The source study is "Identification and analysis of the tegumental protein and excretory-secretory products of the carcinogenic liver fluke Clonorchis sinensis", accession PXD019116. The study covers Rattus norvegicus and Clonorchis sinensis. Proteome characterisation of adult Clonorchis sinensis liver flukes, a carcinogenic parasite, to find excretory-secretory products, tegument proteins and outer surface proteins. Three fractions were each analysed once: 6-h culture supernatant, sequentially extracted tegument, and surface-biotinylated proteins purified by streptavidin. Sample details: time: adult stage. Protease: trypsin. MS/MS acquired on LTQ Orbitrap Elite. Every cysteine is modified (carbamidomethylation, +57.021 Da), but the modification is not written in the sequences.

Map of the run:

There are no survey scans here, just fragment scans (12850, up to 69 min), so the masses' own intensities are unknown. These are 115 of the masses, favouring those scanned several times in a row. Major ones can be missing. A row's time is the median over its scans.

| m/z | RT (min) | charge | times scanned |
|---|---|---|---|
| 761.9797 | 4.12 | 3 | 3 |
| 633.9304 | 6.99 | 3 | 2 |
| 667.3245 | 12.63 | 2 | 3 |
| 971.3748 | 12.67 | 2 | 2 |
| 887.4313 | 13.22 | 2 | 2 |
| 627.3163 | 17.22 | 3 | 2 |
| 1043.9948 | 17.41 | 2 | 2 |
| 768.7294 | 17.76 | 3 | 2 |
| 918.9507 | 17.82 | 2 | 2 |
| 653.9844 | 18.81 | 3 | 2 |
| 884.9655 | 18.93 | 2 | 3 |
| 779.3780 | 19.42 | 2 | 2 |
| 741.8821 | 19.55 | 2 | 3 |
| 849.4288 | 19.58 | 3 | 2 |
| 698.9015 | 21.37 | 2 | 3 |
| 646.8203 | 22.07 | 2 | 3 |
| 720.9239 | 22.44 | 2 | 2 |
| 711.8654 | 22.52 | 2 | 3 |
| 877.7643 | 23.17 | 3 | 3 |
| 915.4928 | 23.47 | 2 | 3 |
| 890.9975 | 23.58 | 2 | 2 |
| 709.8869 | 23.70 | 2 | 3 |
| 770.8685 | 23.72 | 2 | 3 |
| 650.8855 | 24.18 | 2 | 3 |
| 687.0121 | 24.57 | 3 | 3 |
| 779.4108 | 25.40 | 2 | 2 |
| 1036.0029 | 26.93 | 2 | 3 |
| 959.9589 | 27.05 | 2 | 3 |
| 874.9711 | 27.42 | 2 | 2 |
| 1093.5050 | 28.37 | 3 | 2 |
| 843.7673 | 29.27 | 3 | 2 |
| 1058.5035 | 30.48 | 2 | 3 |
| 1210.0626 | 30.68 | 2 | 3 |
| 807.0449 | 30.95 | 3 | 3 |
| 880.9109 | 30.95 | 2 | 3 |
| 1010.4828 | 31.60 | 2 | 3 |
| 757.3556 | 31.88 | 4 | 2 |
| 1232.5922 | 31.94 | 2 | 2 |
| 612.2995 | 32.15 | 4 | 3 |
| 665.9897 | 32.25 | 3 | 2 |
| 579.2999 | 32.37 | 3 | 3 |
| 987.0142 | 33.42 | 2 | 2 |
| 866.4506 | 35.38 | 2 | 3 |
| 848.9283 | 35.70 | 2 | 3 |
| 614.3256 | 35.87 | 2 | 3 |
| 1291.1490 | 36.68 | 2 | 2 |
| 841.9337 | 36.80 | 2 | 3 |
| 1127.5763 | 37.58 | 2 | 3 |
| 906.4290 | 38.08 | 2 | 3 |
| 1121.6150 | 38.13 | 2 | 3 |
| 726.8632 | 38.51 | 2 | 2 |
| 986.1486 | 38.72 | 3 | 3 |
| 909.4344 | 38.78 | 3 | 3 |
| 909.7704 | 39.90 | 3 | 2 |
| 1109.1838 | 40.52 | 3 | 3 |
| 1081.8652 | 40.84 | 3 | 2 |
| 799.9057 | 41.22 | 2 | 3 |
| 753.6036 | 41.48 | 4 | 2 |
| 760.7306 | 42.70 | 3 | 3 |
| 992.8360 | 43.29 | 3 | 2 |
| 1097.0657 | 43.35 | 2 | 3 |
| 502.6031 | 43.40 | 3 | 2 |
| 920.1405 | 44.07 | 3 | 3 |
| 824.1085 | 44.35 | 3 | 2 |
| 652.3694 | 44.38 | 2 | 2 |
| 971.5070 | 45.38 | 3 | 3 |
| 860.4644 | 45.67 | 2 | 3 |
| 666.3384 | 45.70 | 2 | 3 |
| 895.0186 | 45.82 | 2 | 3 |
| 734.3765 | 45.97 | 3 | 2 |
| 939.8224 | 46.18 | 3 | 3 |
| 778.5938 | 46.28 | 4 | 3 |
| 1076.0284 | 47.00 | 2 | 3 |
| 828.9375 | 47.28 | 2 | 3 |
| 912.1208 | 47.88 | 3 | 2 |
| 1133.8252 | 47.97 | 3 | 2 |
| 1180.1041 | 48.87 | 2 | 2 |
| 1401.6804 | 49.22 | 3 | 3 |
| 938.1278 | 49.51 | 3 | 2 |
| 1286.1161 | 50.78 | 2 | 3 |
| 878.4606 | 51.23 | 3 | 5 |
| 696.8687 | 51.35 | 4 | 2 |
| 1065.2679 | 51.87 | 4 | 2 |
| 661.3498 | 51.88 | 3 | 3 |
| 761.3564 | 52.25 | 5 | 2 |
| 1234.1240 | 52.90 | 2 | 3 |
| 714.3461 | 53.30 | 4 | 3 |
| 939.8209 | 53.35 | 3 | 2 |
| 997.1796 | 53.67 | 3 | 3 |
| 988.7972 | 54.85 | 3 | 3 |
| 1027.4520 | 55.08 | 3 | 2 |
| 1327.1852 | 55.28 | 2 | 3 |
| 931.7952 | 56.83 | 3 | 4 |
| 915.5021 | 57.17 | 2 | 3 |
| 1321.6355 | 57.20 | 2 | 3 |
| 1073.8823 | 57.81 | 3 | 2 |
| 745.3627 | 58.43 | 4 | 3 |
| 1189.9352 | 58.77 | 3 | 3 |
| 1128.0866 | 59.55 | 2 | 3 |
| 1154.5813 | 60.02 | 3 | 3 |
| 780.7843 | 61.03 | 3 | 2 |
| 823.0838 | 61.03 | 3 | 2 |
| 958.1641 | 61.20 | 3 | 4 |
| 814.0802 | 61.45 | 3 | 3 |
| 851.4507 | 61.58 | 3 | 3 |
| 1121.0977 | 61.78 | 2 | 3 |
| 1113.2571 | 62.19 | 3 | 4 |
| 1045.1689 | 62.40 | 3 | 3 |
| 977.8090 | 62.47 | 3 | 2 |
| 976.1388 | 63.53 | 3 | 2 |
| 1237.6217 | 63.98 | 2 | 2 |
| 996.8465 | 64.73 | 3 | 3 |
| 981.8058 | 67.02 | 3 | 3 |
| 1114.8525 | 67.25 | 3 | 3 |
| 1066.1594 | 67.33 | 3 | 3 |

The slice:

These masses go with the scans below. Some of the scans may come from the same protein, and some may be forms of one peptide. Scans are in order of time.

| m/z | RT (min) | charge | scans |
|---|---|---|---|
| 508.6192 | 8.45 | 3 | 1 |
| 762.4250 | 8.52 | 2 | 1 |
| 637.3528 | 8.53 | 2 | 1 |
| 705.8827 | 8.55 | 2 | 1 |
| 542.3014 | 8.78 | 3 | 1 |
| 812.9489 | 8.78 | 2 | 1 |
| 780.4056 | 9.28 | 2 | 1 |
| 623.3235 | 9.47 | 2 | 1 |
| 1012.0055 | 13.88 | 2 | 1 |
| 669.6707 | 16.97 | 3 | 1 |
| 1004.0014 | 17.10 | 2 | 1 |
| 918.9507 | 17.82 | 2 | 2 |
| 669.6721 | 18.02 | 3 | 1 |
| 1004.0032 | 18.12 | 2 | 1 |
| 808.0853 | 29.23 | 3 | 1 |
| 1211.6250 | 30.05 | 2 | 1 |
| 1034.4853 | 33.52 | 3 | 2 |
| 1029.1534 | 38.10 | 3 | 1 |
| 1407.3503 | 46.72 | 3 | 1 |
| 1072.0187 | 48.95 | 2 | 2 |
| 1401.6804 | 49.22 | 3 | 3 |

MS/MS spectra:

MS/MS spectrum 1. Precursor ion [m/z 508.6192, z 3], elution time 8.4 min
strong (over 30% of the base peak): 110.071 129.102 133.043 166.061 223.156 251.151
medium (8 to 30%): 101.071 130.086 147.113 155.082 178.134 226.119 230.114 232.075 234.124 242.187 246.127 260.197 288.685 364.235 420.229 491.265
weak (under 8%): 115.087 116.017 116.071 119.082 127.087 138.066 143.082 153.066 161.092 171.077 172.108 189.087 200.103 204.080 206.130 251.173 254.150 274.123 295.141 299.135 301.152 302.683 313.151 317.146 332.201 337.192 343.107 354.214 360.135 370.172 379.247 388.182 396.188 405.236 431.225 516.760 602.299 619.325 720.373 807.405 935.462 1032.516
Peak assignments: 147.113 y1 +K; 260.197 y2 +L; 420.229 y3 +C; 491.265 y4 +A; 619.325 y5 +Q; 720.373 y6 +T; 807.405 y7 +S; 935.462 y9 +GA; 1032.516 y10 +P; 516.760 y10++; 251.151 b2 +IH; 364.235 b3 +L; 129.102 y1-H2O; 130.086 y1-NH3; 242.187 y2-H2O; 602.299 y5-NH3; 223.156 a2; 127.087 int. PG-CO; 155.082 int. PG; 161.092 int. ST-CO; 171.077 int. ST-H2O; 172.108 int. QA-CO; 189.087 int. ST; 200.103 int. QA; 204.080 int. AC-CO; 226.119 int. PGA; 230.114 int. TQ; 232.075 int. AC; 246.127 int. CL-CO; 274.123 int. CL; 299.135 int. STQ-H2O; 301.152 int. TQA; 313.151 int. PGAS; 317.146 int. STQ; 354.214 int. KPGA; 360.135 int. QAC; 379.247 int. HLK; 388.182 int. ASTQ; 101.071 imm(Q); 110.071 imm(H); 133.043 imm(C(cam))
Top candidate: IHLKPGASTQACLK, probability 0.99

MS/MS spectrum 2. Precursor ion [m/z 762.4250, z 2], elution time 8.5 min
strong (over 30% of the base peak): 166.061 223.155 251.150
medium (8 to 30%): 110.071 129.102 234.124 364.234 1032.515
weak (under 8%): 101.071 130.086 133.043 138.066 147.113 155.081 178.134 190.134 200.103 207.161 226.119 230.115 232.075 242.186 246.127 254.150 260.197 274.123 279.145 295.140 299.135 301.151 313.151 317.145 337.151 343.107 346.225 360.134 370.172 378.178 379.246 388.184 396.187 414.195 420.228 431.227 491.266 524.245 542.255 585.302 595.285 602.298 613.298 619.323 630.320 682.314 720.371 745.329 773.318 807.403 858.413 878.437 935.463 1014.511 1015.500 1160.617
The same neutral mass as scan 1, in a different charge state and at about the same time. The peaks in common include scan 1's y2, y3, y4, y5, y6, y7, y9 and y10.
Peak assignments: 147.113 y1 +K; 260.197 y2 +L; 420.228 y3 +C; 491.266 y4 +A; 619.323 y5 +Q; 720.371 y6 +T; 807.403 y7 +S; 878.437 y8 +A; 935.463 y9 +G; 1032.515 y10 +P; 1160.617 y11 +K; 251.150 b2 +IH; 364.234 b3 +L; 129.102 y1-H2O; 130.086 y1-NH3; 242.186 y2-H2O; 602.298 y5-NH3; 1014.511 y10-H2O; 346.225 b3-H2O; 223.155 a2; 155.081 int. PG; 200.103 int. QA; 226.119 int. PGA; 230.115 int. TQ; 232.075 int. AC; 246.127 int. CL-CO; 274.123 int. CL; 299.135 int. STQ-H2O; 301.151 int. TQA; 313.151 int. PGAS; 317.145 int. STQ; 360.134 int. QAC; 379.246 int. HLK; 388.184 int. ASTQ; 542.255 int. PGASTQ; 101.071 imm(Q); 110.071 imm(H); 133.043 imm(C(cam))
Top candidate: IHLKPGASTQACLK, probability 0.99

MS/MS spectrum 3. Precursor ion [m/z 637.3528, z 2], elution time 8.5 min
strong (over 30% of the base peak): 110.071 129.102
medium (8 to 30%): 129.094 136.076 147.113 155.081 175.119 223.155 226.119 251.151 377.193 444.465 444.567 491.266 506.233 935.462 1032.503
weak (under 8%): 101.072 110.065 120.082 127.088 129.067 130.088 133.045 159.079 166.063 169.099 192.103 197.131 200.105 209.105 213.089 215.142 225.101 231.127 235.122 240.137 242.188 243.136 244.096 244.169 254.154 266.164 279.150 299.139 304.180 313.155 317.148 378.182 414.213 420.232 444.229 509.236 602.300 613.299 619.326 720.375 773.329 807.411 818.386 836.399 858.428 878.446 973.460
Against scan 2, this peptide measures about 250.14 Da lighter. Shared peaks include scan 2's y3, y4, y5, y6, y7, y8, y9 and y10.
Peak assignments: 147.113 y1 +K; 420.232 y3 +CL; 491.266 y4 +A; 619.326 y5 +Q; 720.375 y6 +T; 807.411 y7 +S; 878.446 y8 +A; 935.462 y9 +G; 1032.503 y10 +P; 242.188 b2 +LK; 129.102 y1-H2O; 130.088 y1-NH3; 602.300 y5-NH3; 101.072 imm(Q); 133.045 imm(C(cam))
Top candidate: LKPGASTQACLK, probability 0.90

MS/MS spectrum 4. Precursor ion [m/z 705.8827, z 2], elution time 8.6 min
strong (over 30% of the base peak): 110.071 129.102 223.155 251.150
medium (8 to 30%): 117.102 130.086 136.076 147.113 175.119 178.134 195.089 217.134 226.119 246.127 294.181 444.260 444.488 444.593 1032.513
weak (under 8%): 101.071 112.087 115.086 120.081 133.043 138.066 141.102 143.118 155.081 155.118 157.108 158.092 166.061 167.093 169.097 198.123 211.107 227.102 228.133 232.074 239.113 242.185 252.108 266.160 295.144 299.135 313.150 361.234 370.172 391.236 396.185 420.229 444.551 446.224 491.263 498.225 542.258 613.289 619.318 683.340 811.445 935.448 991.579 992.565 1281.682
Against scan 2, this peptide measures about 113.08 Da lighter. Shared peaks include scan 2's y1, y3, y4, y5, y9 and y10. Moved by the same mass: that scan's b3 to 251.150 (b2 here).
Peak assignments: 147.113 y1 +K; 420.229 y3 +CL; 491.263 y4 +A; 619.318 y5 +Q; 935.448 y9; 1032.513 y10 +P; 251.150 b2 +HL; 129.102 y1-H2O; 130.086 y1-NH3; 242.185 y2-H2O; 361.234 b3-H2O; 223.155 a2; 155.081 int. PG; 226.119 int. PGA; 232.074 int. AC; 313.150 int. PGAS; 542.258 int. PGASTQ; 101.071 imm(Q); 110.071 imm(H); 133.043 imm(C(cam))
Top candidate: HLKPGASTQACLK, probability 0.99

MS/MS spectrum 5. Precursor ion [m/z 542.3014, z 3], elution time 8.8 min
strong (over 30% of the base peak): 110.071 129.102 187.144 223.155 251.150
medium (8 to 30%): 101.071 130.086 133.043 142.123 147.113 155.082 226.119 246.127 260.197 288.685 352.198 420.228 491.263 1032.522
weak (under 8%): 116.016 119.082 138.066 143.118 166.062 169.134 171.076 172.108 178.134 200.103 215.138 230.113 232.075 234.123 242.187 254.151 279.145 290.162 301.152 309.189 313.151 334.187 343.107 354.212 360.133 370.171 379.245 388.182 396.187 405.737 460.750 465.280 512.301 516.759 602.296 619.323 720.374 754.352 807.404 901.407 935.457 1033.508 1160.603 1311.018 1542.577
Compared with scan 1, the neutral mass is about 101.05 Da heavier. The peaks in common include scan 1's y3, y4, y5, y6, y7, y9, y10 and y10++. Shifted by that mass: that scan's b2 to 352.198 (b3 here), b3 to 465.280 (b4 here).
Peak assignments: 147.113 y1 +K; 260.197 y2 +L; 420.228 y3 +C; 491.263 y4 +A; 619.323 y5 +Q; 720.374 y6 +T; 807.404 y7 +S; 935.457 y9 +GA; 1032.522 y10 +P; 516.759 y10++; 1160.603 y11 +K; 215.138 b2 +TI; 352.198 b3 +H; 465.280 b4 +L; 129.102 y1-H2O; 130.086 y1-NH3; 242.187 y2-H2O; 602.296 y5-NH3; 334.187 b3-H2O; 187.144 a2; 155.082 int. PG; 172.108 int. QA-CO; 200.103 int. QA; 223.155 int. IH-CO; 226.119 int. PGA; 230.113 int. TQ; 232.075 int. AC; 251.150 int. IH; 301.152 int. TQA; 313.151 int. PGAS; 354.212 int. KPGA; 360.133 int. QAC; 379.245 int. HLK; 388.182 int. ASTQ; 101.071 imm(Q); 110.071 imm(H); 133.043 imm(C(cam))
Top candidate: TIHLKPGASTQACLK, probability 0.99

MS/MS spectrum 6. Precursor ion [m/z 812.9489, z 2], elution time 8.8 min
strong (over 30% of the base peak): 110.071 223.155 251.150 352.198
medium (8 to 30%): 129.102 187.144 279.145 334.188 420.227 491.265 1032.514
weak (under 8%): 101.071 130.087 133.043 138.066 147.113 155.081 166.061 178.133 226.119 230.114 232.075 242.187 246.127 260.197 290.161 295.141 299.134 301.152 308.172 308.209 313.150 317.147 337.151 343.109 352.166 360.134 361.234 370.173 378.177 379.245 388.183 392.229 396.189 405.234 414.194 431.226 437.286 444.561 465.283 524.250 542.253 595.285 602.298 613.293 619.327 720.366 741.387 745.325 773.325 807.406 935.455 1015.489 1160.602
Same neutral mass as scan 5, at another charge and at about the same time. The peaks in common include that scan's y3, y4, y5, y6, y7, y9, y10 and y11.
Peak assignments: 147.113 y1 +K; 260.197 y2 +L; 420.227 y3 +C; 491.265 y4 +A; 619.327 y5 +Q; 720.366 y6 +T; 807.406 y7 +S; 935.455 y9 +GA; 1032.514 y10 +P; 1160.602 y11 +K; 352.198 b3 +TIH; 465.283 b4 +L; 129.102 y1-H2O; 130.087 y1-NH3; 242.187 y2-H2O; 602.298 y5-NH3; 1015.489 y10-NH3; 334.188 b3-H2O; 187.144 a2; 437.286 a4; 155.081 int. PG; 223.155 int. IH-CO; 226.119 int. PGA; 230.114 int. TQ; 232.075 int. AC; 251.150 int. IH; 299.134 int. STQ-H2O; 301.152 int. TQA; 313.150 int. PGAS; 317.147 int. STQ; 360.134 int. QAC; 379.245 int. HLK; 388.183 int. ASTQ; 542.253 int. PGASTQ; 101.071 imm(Q); 110.071 imm(H); 133.043 imm(C(cam))
Top candidate: TIHLKPGASTQACLK, probability 0.99

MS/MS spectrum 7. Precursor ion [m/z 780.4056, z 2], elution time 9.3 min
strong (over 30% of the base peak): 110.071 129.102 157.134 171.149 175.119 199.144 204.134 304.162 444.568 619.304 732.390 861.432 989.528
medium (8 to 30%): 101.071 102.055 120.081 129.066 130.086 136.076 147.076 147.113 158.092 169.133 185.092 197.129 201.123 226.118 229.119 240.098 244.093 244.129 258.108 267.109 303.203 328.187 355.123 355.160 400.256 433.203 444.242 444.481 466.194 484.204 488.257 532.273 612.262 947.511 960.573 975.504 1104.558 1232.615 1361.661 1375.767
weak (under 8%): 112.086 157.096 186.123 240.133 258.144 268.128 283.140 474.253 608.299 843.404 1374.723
Peak assignments: 175.119 y1 +R; 304.162 y2 +E; 433.203 y3 +E; 532.273 y4 +V; 619.304 y5 +S; 732.390 y6 +L; 861.432 y7 +E; 989.528 y8 +K; 1104.558 y9 +D; 1232.615 y10 +Q; 1361.661 y11 +E; 199.144 b2 +VV; 328.187 b3 +E; 158.092 y1-NH3; 608.299 y10-NH3++; 171.149 a2; 201.123 int. LS; 229.119 int. VE; 240.098 int. EQ-H2O; 240.133 int. KE-H2O; 244.093 int. QD; 244.129 int. DK; 258.108 int. EQ; 258.144 int. KE; 101.071 imm(Q); 102.055 imm(E); 112.086 imm(R-NH3)
Top candidate: VVEQDKELSVEER, probability 0.99

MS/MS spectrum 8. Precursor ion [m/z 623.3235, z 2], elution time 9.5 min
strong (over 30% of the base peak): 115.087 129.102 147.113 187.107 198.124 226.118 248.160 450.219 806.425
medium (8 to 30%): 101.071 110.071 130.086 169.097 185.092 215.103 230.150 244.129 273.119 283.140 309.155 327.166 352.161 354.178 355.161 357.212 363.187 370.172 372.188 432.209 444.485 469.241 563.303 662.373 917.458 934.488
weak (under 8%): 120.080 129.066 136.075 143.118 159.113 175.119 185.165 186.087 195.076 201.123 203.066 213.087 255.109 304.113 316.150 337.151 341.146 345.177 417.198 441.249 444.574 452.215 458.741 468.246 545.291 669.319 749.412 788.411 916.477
Peak assignments: 147.113 y1 +K; 248.160 y2 +T; 363.187 y3 +D; 450.219 y4 +S; 563.303 y5 +I; 662.373 y6 +V; 806.425 y8 +GS; 934.488 y9 +Q; 215.103 b2 +VD; 129.102 y1-H2O; 130.086 y1-NH3; 230.150 y2-H2O; 345.177 y3-H2O; 432.209 y4-H2O; 545.291 y5-H2O; 788.411 y8-H2O; 916.477 y9-H2O; 917.458 y9-NH3; 458.741 y9-H2O++; 187.107 a2; 185.092 int. DP-CO; 186.087 int. QG; 198.124 int. PQ-CO; 201.123 int. IS; 203.066 int. SD; 213.087 int. DP; 226.118 int. PQ; 244.129 int. GSV; 255.109 int. QGS-H2O; 273.119 int. QGS; 283.140 int. PQG; 304.113 int. SDT; 316.150 int. ISD; 341.146 int. DPQ; 357.212 int. GSVI; 370.172 int. PQGS; 372.188 int. QGSV; 417.198 int. ISDT; 469.241 int. PQGSV; 101.071 imm(Q)
Top candidate: VDPQGSVISDTK, probability 0.99

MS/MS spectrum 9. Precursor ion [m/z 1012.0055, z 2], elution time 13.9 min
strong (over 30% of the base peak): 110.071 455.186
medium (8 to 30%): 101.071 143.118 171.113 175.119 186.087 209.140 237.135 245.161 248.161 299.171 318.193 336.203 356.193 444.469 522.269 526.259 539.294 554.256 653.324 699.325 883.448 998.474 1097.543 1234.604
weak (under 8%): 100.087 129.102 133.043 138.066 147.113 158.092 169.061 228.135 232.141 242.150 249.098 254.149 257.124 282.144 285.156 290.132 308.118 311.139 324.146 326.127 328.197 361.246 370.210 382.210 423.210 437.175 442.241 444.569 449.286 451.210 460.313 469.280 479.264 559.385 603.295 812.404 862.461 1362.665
Peak assignments: 175.119 y1 +R; 603.295 y5; 171.113 b2 +AV; 228.135 b3 +G; 356.193 b4 +Q; 469.280 b5 +L; 862.461 b8 +QQH; 158.092 y1-NH3; 442.241 y4-CH4SO; 539.294 y5-CH4SO; 699.325 y6-CH4SO; 812.404 y7-CH4SO; 883.448 y8-CH4SO; 998.474 y9-CH4SO; 1097.543 y10-CH4SO; 1234.604 y11-CH4SO; 1362.665 y12-CH4SO; 143.118 a2; 328.197 a4; 282.144 int. PPS; 285.156 int. VGQ; 299.171 int. GQL; 370.210 int. QLQ; 101.071 imm(Q); 110.071 imm(H); 133.043 imm(C(cam))
Top candidate: AVGQLQQHVDAICPPSM(ox)R, probability 0.85

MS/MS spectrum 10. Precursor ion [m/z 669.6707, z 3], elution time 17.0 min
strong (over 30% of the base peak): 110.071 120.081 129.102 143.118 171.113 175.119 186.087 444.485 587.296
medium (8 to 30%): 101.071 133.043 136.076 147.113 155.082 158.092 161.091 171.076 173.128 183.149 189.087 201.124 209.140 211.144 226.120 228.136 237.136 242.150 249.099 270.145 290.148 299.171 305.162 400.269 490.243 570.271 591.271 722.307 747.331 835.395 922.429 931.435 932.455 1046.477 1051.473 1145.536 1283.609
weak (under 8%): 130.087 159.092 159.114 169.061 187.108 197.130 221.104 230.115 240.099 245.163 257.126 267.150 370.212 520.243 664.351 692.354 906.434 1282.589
Compared with scan 9, the neutral mass is about 16.01 Da lighter. The peaks in common include scan 9's b2, b3 and y1. Moved by the same mass: scan 9's y5 to 587.296.
Peak assignments: 175.119 y1 +R; 490.243 y4 +PSM; 587.296 y5 +P; 747.331 y6 +C; 931.435 y8 +AI; 1046.477 y9 +D; 1145.536 y10 +V; 1282.589 y11 +H; 171.113 b2 +AV; 228.136 b3 +G; 158.092 y1-NH3; 570.271 y5-NH3; 143.118 a2; 186.087 int. GQ; 209.140 int. HV-CO; 237.136 int. HV; 242.150 int. QL; 257.126 int. QQ; 299.171 int. GQL; 101.071 imm(Q); 110.071 imm(H); 133.043 imm(C(cam))
Top candidate: AVGQLQQHVDAICPPSMR, probability 0.99

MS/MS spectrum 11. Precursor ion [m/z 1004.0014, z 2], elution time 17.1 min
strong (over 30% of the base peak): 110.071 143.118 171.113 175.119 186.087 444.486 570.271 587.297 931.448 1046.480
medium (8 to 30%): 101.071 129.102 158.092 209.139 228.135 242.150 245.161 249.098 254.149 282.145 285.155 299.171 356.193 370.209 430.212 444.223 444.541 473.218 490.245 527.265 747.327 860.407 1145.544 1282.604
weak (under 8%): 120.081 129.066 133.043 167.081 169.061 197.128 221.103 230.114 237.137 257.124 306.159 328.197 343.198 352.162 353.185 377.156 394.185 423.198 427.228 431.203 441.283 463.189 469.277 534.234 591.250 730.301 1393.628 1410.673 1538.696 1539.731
The same neutral mass as scan 10, in a different charge state and at about the same time. The peaks in common include that scan's y1, y4, y5, y6, y8, y9, y10 and y11.
Peak assignments: 175.119 y1 +R; 306.159 y2 +M; 490.245 y4 +PS; 587.297 y5 +P; 747.327 y6 +C; 860.407 y7 +I; 931.448 y8 +A; 1046.480 y9 +D; 1145.544 y10 +V; 1282.604 y11 +H; 1410.673 y12 +Q; 171.113 b2 +AV; 228.135 b3 +G; 356.193 b4 +Q; 469.277 b5 +L; 158.092 y1-NH3; 473.218 y4-NH3; 570.271 y5-NH3; 730.301 y6-NH3; 1393.628 y12-NH3; 143.118 a2; 328.197 a4; 441.283 a5; 186.087 int. GQ; 242.150 int. QL; 257.124 int. QQ; 282.145 int. PPS; 285.155 int. VGQ; 299.171 int. GQL; 352.162 int. HVD; 370.209 int. QLQ; 394.185 int. QQH; 423.198 int. HVDA; 427.228 int. GQLQ; 101.071 imm(Q); 110.071 imm(H); 133.043 imm(C(cam))
Top candidate: AVGQLQQHVDAICPPSMR, probability 0.99

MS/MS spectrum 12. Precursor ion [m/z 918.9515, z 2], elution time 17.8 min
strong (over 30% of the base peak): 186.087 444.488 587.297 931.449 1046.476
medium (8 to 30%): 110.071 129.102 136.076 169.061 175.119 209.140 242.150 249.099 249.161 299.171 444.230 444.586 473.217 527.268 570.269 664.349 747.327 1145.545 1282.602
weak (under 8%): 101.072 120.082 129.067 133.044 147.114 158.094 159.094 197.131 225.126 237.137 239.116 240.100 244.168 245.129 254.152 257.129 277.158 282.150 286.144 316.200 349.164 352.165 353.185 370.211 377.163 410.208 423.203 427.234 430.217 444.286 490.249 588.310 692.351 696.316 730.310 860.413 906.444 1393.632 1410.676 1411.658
Against scan 11, the neutral mass is about 170.10 Da lighter. Recurring here: scan 11's y4, y5, y6, y7, y8, y9, y10 and y11. Moved by the same mass: scan 11's b4 to 186.087 (b2 here), b5 to 299.171 (b3 here).
Peak assignments: 175.119 y1 +R; 490.249 y4 +PSM; 587.297 y5 +P; 747.327 y6 +C; 860.413 y7 +I; 931.449 y8 +A; 1046.476 y9 +D; 1145.545 y10 +V; 1282.602 y11 +H; 186.087 b2 +GQ; 299.171 b3 +L; 427.234 b4 +Q; 692.351 b6 +QH; 906.444 b8 +VD; 473.217 y4-NH3; 570.269 y5-NH3; 1393.632 y12-NH3; 169.061 b2-NH3; 410.208 b4-NH3; 158.094 a2; 664.349 a6; 242.150 int. QL; 352.165 int. HVD; 370.211 int. QLQ; 101.072 imm(Q); 110.071 imm(H); 133.044 imm(C(cam))
Top candidate: GQLQQHVDAICPPSMR, probability 0.99

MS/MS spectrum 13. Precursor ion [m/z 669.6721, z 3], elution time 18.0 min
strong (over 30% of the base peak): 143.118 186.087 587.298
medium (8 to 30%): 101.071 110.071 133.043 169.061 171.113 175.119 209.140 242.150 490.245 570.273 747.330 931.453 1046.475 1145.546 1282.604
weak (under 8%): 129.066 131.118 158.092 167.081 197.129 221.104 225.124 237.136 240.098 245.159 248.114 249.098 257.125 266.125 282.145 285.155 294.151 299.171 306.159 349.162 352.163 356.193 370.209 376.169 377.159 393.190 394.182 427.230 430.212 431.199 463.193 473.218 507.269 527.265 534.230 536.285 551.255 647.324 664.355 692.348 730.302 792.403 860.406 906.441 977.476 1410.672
Same precursor as scan 10. The peaks in common include scan 10's y1, y4, y5, y6, y8, y9, y10 and y11.
Peak assignments: 175.119 y1 +R; 306.159 y2 +M; 393.190 y3 +S; 490.245 y4 +P; 587.298 y5 +P; 294.151 y5++; 747.330 y6 +C; 860.406 y7 +I; 931.453 y8 +A; 1046.475 y9 +D; 1145.546 y10 +V; 1282.604 y11 +H; 1410.672 y12 +Q; 171.113 b2 +AV; 356.193 b4 +GQ; 158.092 y1-NH3; 376.169 y3-NH3; 473.218 y4-NH3; 570.273 y5-NH3; 730.302 y6-NH3; 143.118 a2; 186.087 int. GQ; 209.140 int. HV-CO; 237.136 int. HV; 242.150 int. QL; 257.125 int. QQ; 266.125 int. QH; 282.145 int. PPS; 285.155 int. VGQ; 299.171 int. GQL; 352.163 int. HVD; 370.209 int. QLQ; 394.182 int. QQH; 427.230 int. GQLQ; 507.269 int. LQQH; 101.071 imm(Q); 110.071 imm(H); 133.043 imm(C(cam))
Top candidate: AVGQLQQHVDAICPPSMR, probability 0.95

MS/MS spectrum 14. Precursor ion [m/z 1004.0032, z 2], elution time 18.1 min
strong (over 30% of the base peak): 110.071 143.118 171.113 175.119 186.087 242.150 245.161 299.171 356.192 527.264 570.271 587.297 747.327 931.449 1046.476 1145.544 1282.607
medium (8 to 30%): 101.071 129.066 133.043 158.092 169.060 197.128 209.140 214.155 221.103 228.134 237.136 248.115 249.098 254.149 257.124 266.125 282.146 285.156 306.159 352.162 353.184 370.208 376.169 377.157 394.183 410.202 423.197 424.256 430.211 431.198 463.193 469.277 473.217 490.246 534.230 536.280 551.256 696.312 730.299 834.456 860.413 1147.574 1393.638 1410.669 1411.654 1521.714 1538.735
The same neutral mass as scan 10, in a different charge state. Shared peaks include scan 10's y1, y4, y5, y6, y8, y9, y10 and y11.
Peak assignments: 175.119 y1 +R; 306.159 y2 +M; 490.246 y4 +PS; 587.297 y5 +P; 747.327 y6 +C; 860.413 y7 +I; 931.449 y8 +A; 1046.476 y9 +D; 1145.544 y10 +V; 1282.607 y11 +H; 1410.669 y12 +Q; 171.113 b2 +AV; 228.134 b3 +G; 356.192 b4 +Q; 469.277 b5 +L; 158.092 y1-NH3; 376.169 y3-NH3; 473.217 y4-NH3; 570.271 y5-NH3; 730.299 y6-NH3; 1393.638 y12-NH3; 143.118 a2; 186.087 int. GQ; 209.140 int. HV-CO; 214.155 int. QL-CO; 237.136 int. HV; 242.150 int. QL; 257.124 int. QQ; 266.125 int. QH; 282.146 int. PPS; 285.156 int. VGQ; 299.171 int. GQL; 352.162 int. HVD; 370.208 int. QLQ; 394.183 int. QQH; 423.197 int. HVDA; 101.071 imm(Q); 110.071 imm(H); 133.043 imm(C(cam))
Top candidate: AVGQLQQHVDAICPPSMR, probability 0.99

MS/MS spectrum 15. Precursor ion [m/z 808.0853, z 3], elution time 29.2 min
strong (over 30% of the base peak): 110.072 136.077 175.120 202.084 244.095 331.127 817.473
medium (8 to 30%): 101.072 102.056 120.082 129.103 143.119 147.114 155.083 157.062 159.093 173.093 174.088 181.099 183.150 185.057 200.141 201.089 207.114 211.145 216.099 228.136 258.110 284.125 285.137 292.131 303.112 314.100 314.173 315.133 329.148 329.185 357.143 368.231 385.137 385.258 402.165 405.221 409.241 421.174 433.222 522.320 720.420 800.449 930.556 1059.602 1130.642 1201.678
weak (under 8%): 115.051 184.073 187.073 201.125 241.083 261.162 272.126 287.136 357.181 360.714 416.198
Peak assignments: 175.120 y1 +R; 385.258 y3 +PI; 522.320 y4 +H; 720.420 y6 +PT; 360.714 y6++; 817.473 y7 +P; 409.241 y7++; 930.556 y8 +L; 1059.602 y9 +E; 1130.642 y10 +A; 1201.678 y11 +A; 202.084 b2 +SN; 331.127 b3 +E; 402.165 b4 +A; 368.231 y3-NH3; 800.449 y7-NH3; 184.073 b2-H2O; 185.057 b2-NH3; 314.100 b3-NH3; 385.137 b4-NH3; 174.088 a2; 155.083 int. AT-H2O; 173.093 int. AT; 183.150 int. LP-CO; 200.141 int. NI-CO; 201.089 int. EA; 211.145 int. LP; 216.099 int. TN; 228.136 int. NI; 244.095 int. NE; 258.110 int. QE; 272.126 int. AAE; 287.136 int. ATN; 292.131 int. YQ; 314.173 int. AEL; 315.133 int. NEA; 329.148 int. QEA; 329.185 int. TNI; 421.174 int. YQE; 433.222 int. PPTH; 101.072 imm(Q); 102.056 imm(E); 110.072 imm(H); 136.077 imm(Y)
Top candidate: SNEAYQEATNIAAELPPTHPIR, probability 0.99

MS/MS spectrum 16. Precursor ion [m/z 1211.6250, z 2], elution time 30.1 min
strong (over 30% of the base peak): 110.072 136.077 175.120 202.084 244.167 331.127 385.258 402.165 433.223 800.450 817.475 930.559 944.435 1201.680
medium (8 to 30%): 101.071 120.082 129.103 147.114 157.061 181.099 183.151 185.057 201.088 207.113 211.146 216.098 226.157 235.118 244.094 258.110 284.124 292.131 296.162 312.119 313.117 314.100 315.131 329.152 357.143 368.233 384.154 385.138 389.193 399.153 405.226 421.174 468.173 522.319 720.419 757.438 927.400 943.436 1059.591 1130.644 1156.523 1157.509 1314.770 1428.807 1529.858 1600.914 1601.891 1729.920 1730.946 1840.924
Same neutral mass as scan 15, in a different charge state. Shared peaks include scan 15's y1, y3, y4, y6, y7, y8, y10 and y11.
Peak assignments: 175.120 y1 +R; 385.258 y3 +PI; 522.319 y4 +H; 720.419 y6 +PT; 817.475 y7 +P; 930.559 y8 +L; 1130.644 y10 +AE; 1201.680 y11 +A; 1314.770 y12 +I; 1428.807 y13 +N; 1529.858 y14 +T; 1729.920 y16 +EA; 202.084 b2 +SN; 331.127 b3 +E; 402.165 b4 +A; 368.233 y3-NH3; 800.450 y7-NH3; 185.057 b2-NH3; 313.117 b3-H2O; 314.100 b3-NH3; 384.154 b4-H2O; 385.138 b4-NH3; 183.151 int. LP-CO; 201.088 int. EA; 211.146 int. LP; 216.098 int. TN; 235.118 int. HP; 244.094 int. NE; 258.110 int. QE; 292.131 int. YQ; 296.162 int. PPT; 315.131 int. NEA; 421.174 int. YQE; 433.223 int. PPTH; 101.071 imm(Q); 110.072 imm(H); 136.077 imm(Y)
Top candidate: SNEAYQEATNIAAELPPTHPIR, probability 0.99

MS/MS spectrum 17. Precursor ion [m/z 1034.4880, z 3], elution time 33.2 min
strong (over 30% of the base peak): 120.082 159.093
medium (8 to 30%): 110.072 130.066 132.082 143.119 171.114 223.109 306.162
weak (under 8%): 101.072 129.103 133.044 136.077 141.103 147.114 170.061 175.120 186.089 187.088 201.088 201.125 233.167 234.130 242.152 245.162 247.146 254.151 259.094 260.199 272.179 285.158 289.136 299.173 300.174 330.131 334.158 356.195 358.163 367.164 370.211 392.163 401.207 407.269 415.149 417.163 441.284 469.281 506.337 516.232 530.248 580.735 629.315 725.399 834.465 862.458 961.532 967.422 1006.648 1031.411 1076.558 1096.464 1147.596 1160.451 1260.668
Compared with scan 9, this peptide measures about 1078.45 Da heavier. Recurring here: scan 9's b2, b4, b5 and b8.
Peak assignments: 223.109 y2 +FG; 171.114 b2 +AV; 356.195 b4 +GQ; 469.281 b5 +L; 725.399 b7 +QQ; 862.458 b8 +H; 961.532 b9 +V; 1076.558 b10 +D; 1147.596 b11 +A; 1260.668 b12 +I; 143.119 a2; 441.284 a5; 834.465 a8; 186.089 int. GQ; 242.152 int. QL; 272.179 int. IW-CO; 285.158 int. VGQ; 299.173 int. GQL; 300.174 int. IW; 306.162 int. WF-CO; 334.158 int. WF; 358.163 int. DEI; 370.211 int. QLQ; 101.072 imm(Q); 110.072 imm(H); 120.082 imm(F); 133.044 imm(C(cam)); 159.093 imm(W)
Top candidate: AVGQLQQHVDAICPPSM(ox)RDESDEIWFG, probability 0.80; alternatively AVGQLQQHVDAICPPSMRDESDEIW(ox)FG, probability 0.05
The peaks do not settle the modification site.

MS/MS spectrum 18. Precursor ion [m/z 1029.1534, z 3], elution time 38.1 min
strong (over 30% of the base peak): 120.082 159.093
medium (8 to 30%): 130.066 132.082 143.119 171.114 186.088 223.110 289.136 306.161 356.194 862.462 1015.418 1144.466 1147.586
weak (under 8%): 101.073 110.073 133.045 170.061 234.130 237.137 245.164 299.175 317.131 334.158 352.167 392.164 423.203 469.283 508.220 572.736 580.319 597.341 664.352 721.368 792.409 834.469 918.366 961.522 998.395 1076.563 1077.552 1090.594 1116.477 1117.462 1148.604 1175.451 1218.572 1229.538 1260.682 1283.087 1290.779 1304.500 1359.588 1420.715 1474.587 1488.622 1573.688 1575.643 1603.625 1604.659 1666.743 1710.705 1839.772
Compared with scan 14, this peptide measures about 1078.45 Da heavier. Recurring here: scan 14's b2, b4 and b5.
Peak assignments: 223.110 y2 +FG; 171.114 b2 +AV; 356.194 b4 +GQ; 469.283 b5 +L; 597.341 b6 +Q; 862.462 b8 +QH; 961.522 b9 +V; 1076.563 b10 +D; 1147.586 b11 +A; 1260.682 b12 +I; 1420.715 b13 +C; 580.319 b6-NH3; 143.119 a2; 834.469 a8; 186.088 int. GQ; 237.137 int. HV; 299.175 int. GQL; 306.161 int. WF-CO; 334.158 int. WF; 352.167 int. HVD; 423.203 int. HVDA; 101.073 imm(Q); 110.073 imm(H); 120.082 imm(F); 133.045 imm(C(cam)); 159.093 imm(W)
Top candidate: AVGQLQQHVDAICPPSMRDESDEIWFG, probability 0.90

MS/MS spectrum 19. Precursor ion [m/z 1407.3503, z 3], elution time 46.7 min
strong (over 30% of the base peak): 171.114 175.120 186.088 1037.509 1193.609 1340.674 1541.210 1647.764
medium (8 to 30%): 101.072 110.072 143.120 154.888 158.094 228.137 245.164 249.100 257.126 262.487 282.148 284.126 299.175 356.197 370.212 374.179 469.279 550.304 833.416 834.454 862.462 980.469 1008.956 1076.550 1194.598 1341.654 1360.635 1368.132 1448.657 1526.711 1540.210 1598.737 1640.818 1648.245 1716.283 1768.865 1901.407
Peak assignments: 175.120 y1 +R; 550.304 y4 +FLD; 833.416 y7 +GPE; 980.469 y8 +F; 1037.509 y9 +G; 1193.609 y11 +GV; 1340.674 y12 +F; 1768.865 y15 +EIW; 171.114 b2 +AV; 228.137 b3 +G; 356.197 b4 +Q; 469.279 b5 +L; 862.462 b8 +QQH; 1076.550 b10 +VD; 158.094 y1-NH3; 143.120 a2; 186.088 int. GQ; 257.126 int. QQ; 282.148 int. PPS; 284.126 int. GPE; 299.175 int. GQL; 370.212 int. QLQ; 101.072 imm(Q); 110.072 imm(H)
Top candidate: AVGQLQQHVDAICPPSM(ox)RDESDEIWFGVGFGPEFLDR as its M+1 isotope, probability 0.75; alternatively AVGQLQQHVDAICPPSMRDESDEIW(ox)FGVGFGPEFLDR as its M+1 isotope, probability 0.10
The peaks do not settle the modification site.

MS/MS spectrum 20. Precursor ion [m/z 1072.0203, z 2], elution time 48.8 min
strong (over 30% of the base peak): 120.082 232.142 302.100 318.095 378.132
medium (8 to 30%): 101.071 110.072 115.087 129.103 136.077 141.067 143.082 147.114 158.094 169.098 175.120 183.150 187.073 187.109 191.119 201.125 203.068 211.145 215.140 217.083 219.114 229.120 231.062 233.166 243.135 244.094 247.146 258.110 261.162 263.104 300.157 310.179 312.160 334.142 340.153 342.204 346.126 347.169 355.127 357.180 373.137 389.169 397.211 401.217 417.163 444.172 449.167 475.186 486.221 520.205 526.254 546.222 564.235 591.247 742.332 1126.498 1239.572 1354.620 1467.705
Peak assignments: 147.114 y1 +K; 310.179 y2 +Y; 397.211 y3 +S; 526.254 y4 +E; 742.332 y6 +SE; 143.082 b2 +AA; 520.205 b5 +FDD; 591.247 b6 +A; 129.103 y1-H2O; 115.087 a2; 300.157 int. DAI; 302.100 int. DDA; 334.142 int. AFD; 342.204 int. IVE; 346.126 int. SEE; 357.180 int. LDQ; 378.132 int. FDD; 449.167 int. AFDD; 486.221 int. ELDQ; 101.071 imm(Q); 120.082 imm(F); 136.077 imm(Y)
Top candidate: AAFDDAIVELDQLSEESYK, probability 0.90

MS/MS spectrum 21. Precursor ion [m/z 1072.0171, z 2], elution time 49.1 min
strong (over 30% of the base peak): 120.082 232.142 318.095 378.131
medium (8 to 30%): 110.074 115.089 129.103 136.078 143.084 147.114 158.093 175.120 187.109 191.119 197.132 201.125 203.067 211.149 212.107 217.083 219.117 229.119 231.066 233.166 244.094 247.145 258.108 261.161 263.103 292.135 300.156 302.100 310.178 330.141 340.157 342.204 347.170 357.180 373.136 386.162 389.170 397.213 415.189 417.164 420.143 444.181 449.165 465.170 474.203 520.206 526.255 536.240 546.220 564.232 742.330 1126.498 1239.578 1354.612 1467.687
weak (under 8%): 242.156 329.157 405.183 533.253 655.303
The same precursor as scan 20 and at about the same time. The peaks in common include that scan's b2, b5, y1, y2, y3, y4 and y6.
Peak assignments: 147.114 y1 +K; 310.178 y2 +Y; 397.213 y3 +S; 526.255 y4 +E; 655.303 y5 +E; 742.330 y6 +S; 143.084 b2 +AA; 405.183 b4 +FD; 520.206 b5 +D; 129.103 y1-H2O; 115.089 a2; 120.082 imm(F); 136.078 imm(Y)
Top candidate: AAFDDAIVELDQLSEESYK, probability 0.99

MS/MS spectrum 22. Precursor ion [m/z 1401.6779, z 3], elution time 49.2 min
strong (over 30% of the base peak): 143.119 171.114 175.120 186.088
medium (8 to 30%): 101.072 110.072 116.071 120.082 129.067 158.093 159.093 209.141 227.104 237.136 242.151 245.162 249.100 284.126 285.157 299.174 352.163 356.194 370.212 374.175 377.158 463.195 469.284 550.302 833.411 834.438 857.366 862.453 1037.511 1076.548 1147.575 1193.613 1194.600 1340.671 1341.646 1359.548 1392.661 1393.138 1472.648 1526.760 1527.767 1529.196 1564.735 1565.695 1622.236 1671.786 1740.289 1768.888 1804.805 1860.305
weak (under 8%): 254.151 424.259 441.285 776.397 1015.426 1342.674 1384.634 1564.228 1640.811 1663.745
Relative to scan 18, the neutral mass is about 1117.57 Da heavier. The peaks in common include scan 18's b2, b4, b5, b8, b10 and b11. Moved by the same mass: scan 18's y2 to 1340.671 (y12 here).
Peak assignments: 175.120 y1 +R; 550.302 y4 +FLD; 776.397 y6 +PE; 833.411 y7 +G; 1037.511 y9 +GF; 1193.613 y11 +GV; 1340.671 y12 +F; 1526.760 y13 +W; 1768.888 y15 +EI; 1564.228 y27++; 171.114 b2 +AV; 356.194 b4 +GQ; 469.284 b5 +L; 862.453 b8 +QQH; 1076.548 b10 +VD; 1147.575 b11 +A; 158.093 y1-NH3; 143.119 a2; 441.285 a5; 186.088 int. GQ; 209.141 int. HV-CO; 227.104 int. PE; 237.136 int. HV; 242.151 int. QL; 284.126 int. GPE; 285.157 int. VGQ; 299.174 int. GQL; 352.163 int. HVD; 370.212 int. QLQ; 374.175 int. PEF; 101.072 imm(Q); 110.072 imm(H); 120.082 imm(F); 159.093 imm(W); 1527.767 y13 isotope
Top candidate: AVGQLQQHVDAICPPSMRDESDEIWFGVGFGPEFLDR, probability 0.90

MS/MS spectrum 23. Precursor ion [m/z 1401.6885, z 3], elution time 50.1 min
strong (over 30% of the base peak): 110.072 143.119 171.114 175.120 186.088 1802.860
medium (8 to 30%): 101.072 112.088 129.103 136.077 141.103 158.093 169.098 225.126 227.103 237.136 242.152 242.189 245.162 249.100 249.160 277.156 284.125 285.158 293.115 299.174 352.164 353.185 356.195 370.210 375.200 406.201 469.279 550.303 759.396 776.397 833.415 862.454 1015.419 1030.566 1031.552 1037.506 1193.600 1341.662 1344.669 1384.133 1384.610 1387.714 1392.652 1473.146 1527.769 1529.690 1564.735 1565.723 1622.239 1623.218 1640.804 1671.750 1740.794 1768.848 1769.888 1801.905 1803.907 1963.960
Same precursor as scan 22. Recurring here: scan 22's b5, b8, y1, y4, y6, y7, y9 and y11.
Peak assignments: 175.120 y1 +R; 550.303 y4 +FLD; 776.397 y6 +PE; 833.415 y7 +G; 1037.506 y9 +GF; 1193.600 y11 +GV; 171.114 b2 +AV; 356.195 b4 +GQ; 469.279 b5 +L; 862.454 b8 +QQH; 158.093 y1-NH3; 143.119 a2; 284.125 int. GPE; 285.158 int. VGQ; 299.174 int. GQL; 352.164 int. HVD; 370.210 int. QLQ; 101.072 imm(Q); 110.072 imm(H); 112.088 imm(R-NH3)
Top candidate: AVGQLQQHVDAICPPSMRDESDEIWFGVGFGPEFLDR, probability 0.90

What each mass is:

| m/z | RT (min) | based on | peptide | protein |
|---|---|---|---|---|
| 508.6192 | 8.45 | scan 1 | IHLKPGASTQACLK | Dye-decolorizing peroxidase YfeX (A0A419PJB7) |
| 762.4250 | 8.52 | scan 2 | IHLKPGASTQACLK | Dye-decolorizing peroxidase YfeX (A0A419PJB7) |
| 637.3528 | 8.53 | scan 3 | LKPGASTQACLK | Dye-decolorizing peroxidase YfeX (A0A419PJB7) |
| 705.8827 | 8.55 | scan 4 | HLKPGASTQACLK | Dye-decolorizing peroxidase YfeX (A0A419PJB7) |
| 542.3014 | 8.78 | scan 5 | TIHLKPGASTQACLK | Dye-decolorizing peroxidase YfeX (A0A419PJB7) |
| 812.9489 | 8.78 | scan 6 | TIHLKPGASTQACLK | Dye-decolorizing peroxidase YfeX (A0A419PJB7) |
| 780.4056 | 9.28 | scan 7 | VVEQDKELSVEER | 14-3-3 protein epsilon (A0A8T1MKP5) |
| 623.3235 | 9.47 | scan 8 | VDPQGSVISDTK | Dye-decolorizing peroxidase YfeX (A0A419PJB7) |
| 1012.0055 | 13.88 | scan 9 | AVGQLQQHVDAICPPSM(ox)R | Dye-decolorizing peroxidase YfeX (A0A419PJB7) |
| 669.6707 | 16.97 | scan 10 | AVGQLQQHVDAICPPSMR | Dye-decolorizing peroxidase YfeX (A0A419PJB7) |
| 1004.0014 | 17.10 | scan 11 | AVGQLQQHVDAICPPSMR | Dye-decolorizing peroxidase YfeX (A0A419PJB7) |
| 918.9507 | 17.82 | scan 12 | GQLQQHVDAICPPSMR | Dye-decolorizing peroxidase YfeX (A0A419PJB7) |
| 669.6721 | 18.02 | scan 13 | AVGQLQQHVDAICPPSMR | Dye-decolorizing peroxidase YfeX (A0A419PJB7) |
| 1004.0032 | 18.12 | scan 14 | AVGQLQQHVDAICPPSMR | Dye-decolorizing peroxidase YfeX (A0A419PJB7) |
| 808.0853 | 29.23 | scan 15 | SNEAYQEATNIAAELPPTHPIR | 14-3-3 protein epsilon (A0A8T1MKP5) |
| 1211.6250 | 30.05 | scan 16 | SNEAYQEATNIAAELPPTHPIR | 14-3-3 protein epsilon (A0A8T1MKP5) |
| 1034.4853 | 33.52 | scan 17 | AVGQLQQHVDAICPPSM(ox)RDESDEIWFG (site uncertain) | Dye-decolorizing peroxidase YfeX (A0A419PJB7) |
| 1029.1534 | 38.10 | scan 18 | AVGQLQQHVDAICPPSMRDESDEIWFG | Dye-decolorizing peroxidase YfeX (A0A419PJB7) |
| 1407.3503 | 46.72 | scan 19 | AVGQLQQHVDAICPPSM(ox)RDESDEIWFGVGFGPEFLDR as its M+1 isotope (site uncertain) | Dye-decolorizing peroxidase YfeX (A0A419PJB7) |
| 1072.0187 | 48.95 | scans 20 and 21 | AAFDDAIVELDQLSEESYK | 14-3-3 protein epsilon (A0A8T1MKP5) |
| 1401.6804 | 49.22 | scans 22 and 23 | AVGQLQQHVDAICPPSMRDESDEIWFGVGFGPEFLDR | Dye-decolorizing peroxidase YfeX (A0A419PJB7) |

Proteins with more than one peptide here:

- Scans 1, 2, 3, 4, 5, 6, 8, 9, 10, 11, 12, 13, 14, 17, 18, 19, 22 and 23: 9 peptides of Dye-decolorizing peroxidase YfeX (CSKR_106515, A0A419PJB7). These scans cover residues 185-196 and 203-254 of its 504 residues.
- Scans 7, 15, 16, 20 and 21: 3 peptides of 14-3-3 protein epsilon (CSKR_111841, A0A8T1MKP5). These scans cover residues 30-42, 148-169 and 196-214 of its 248 residues.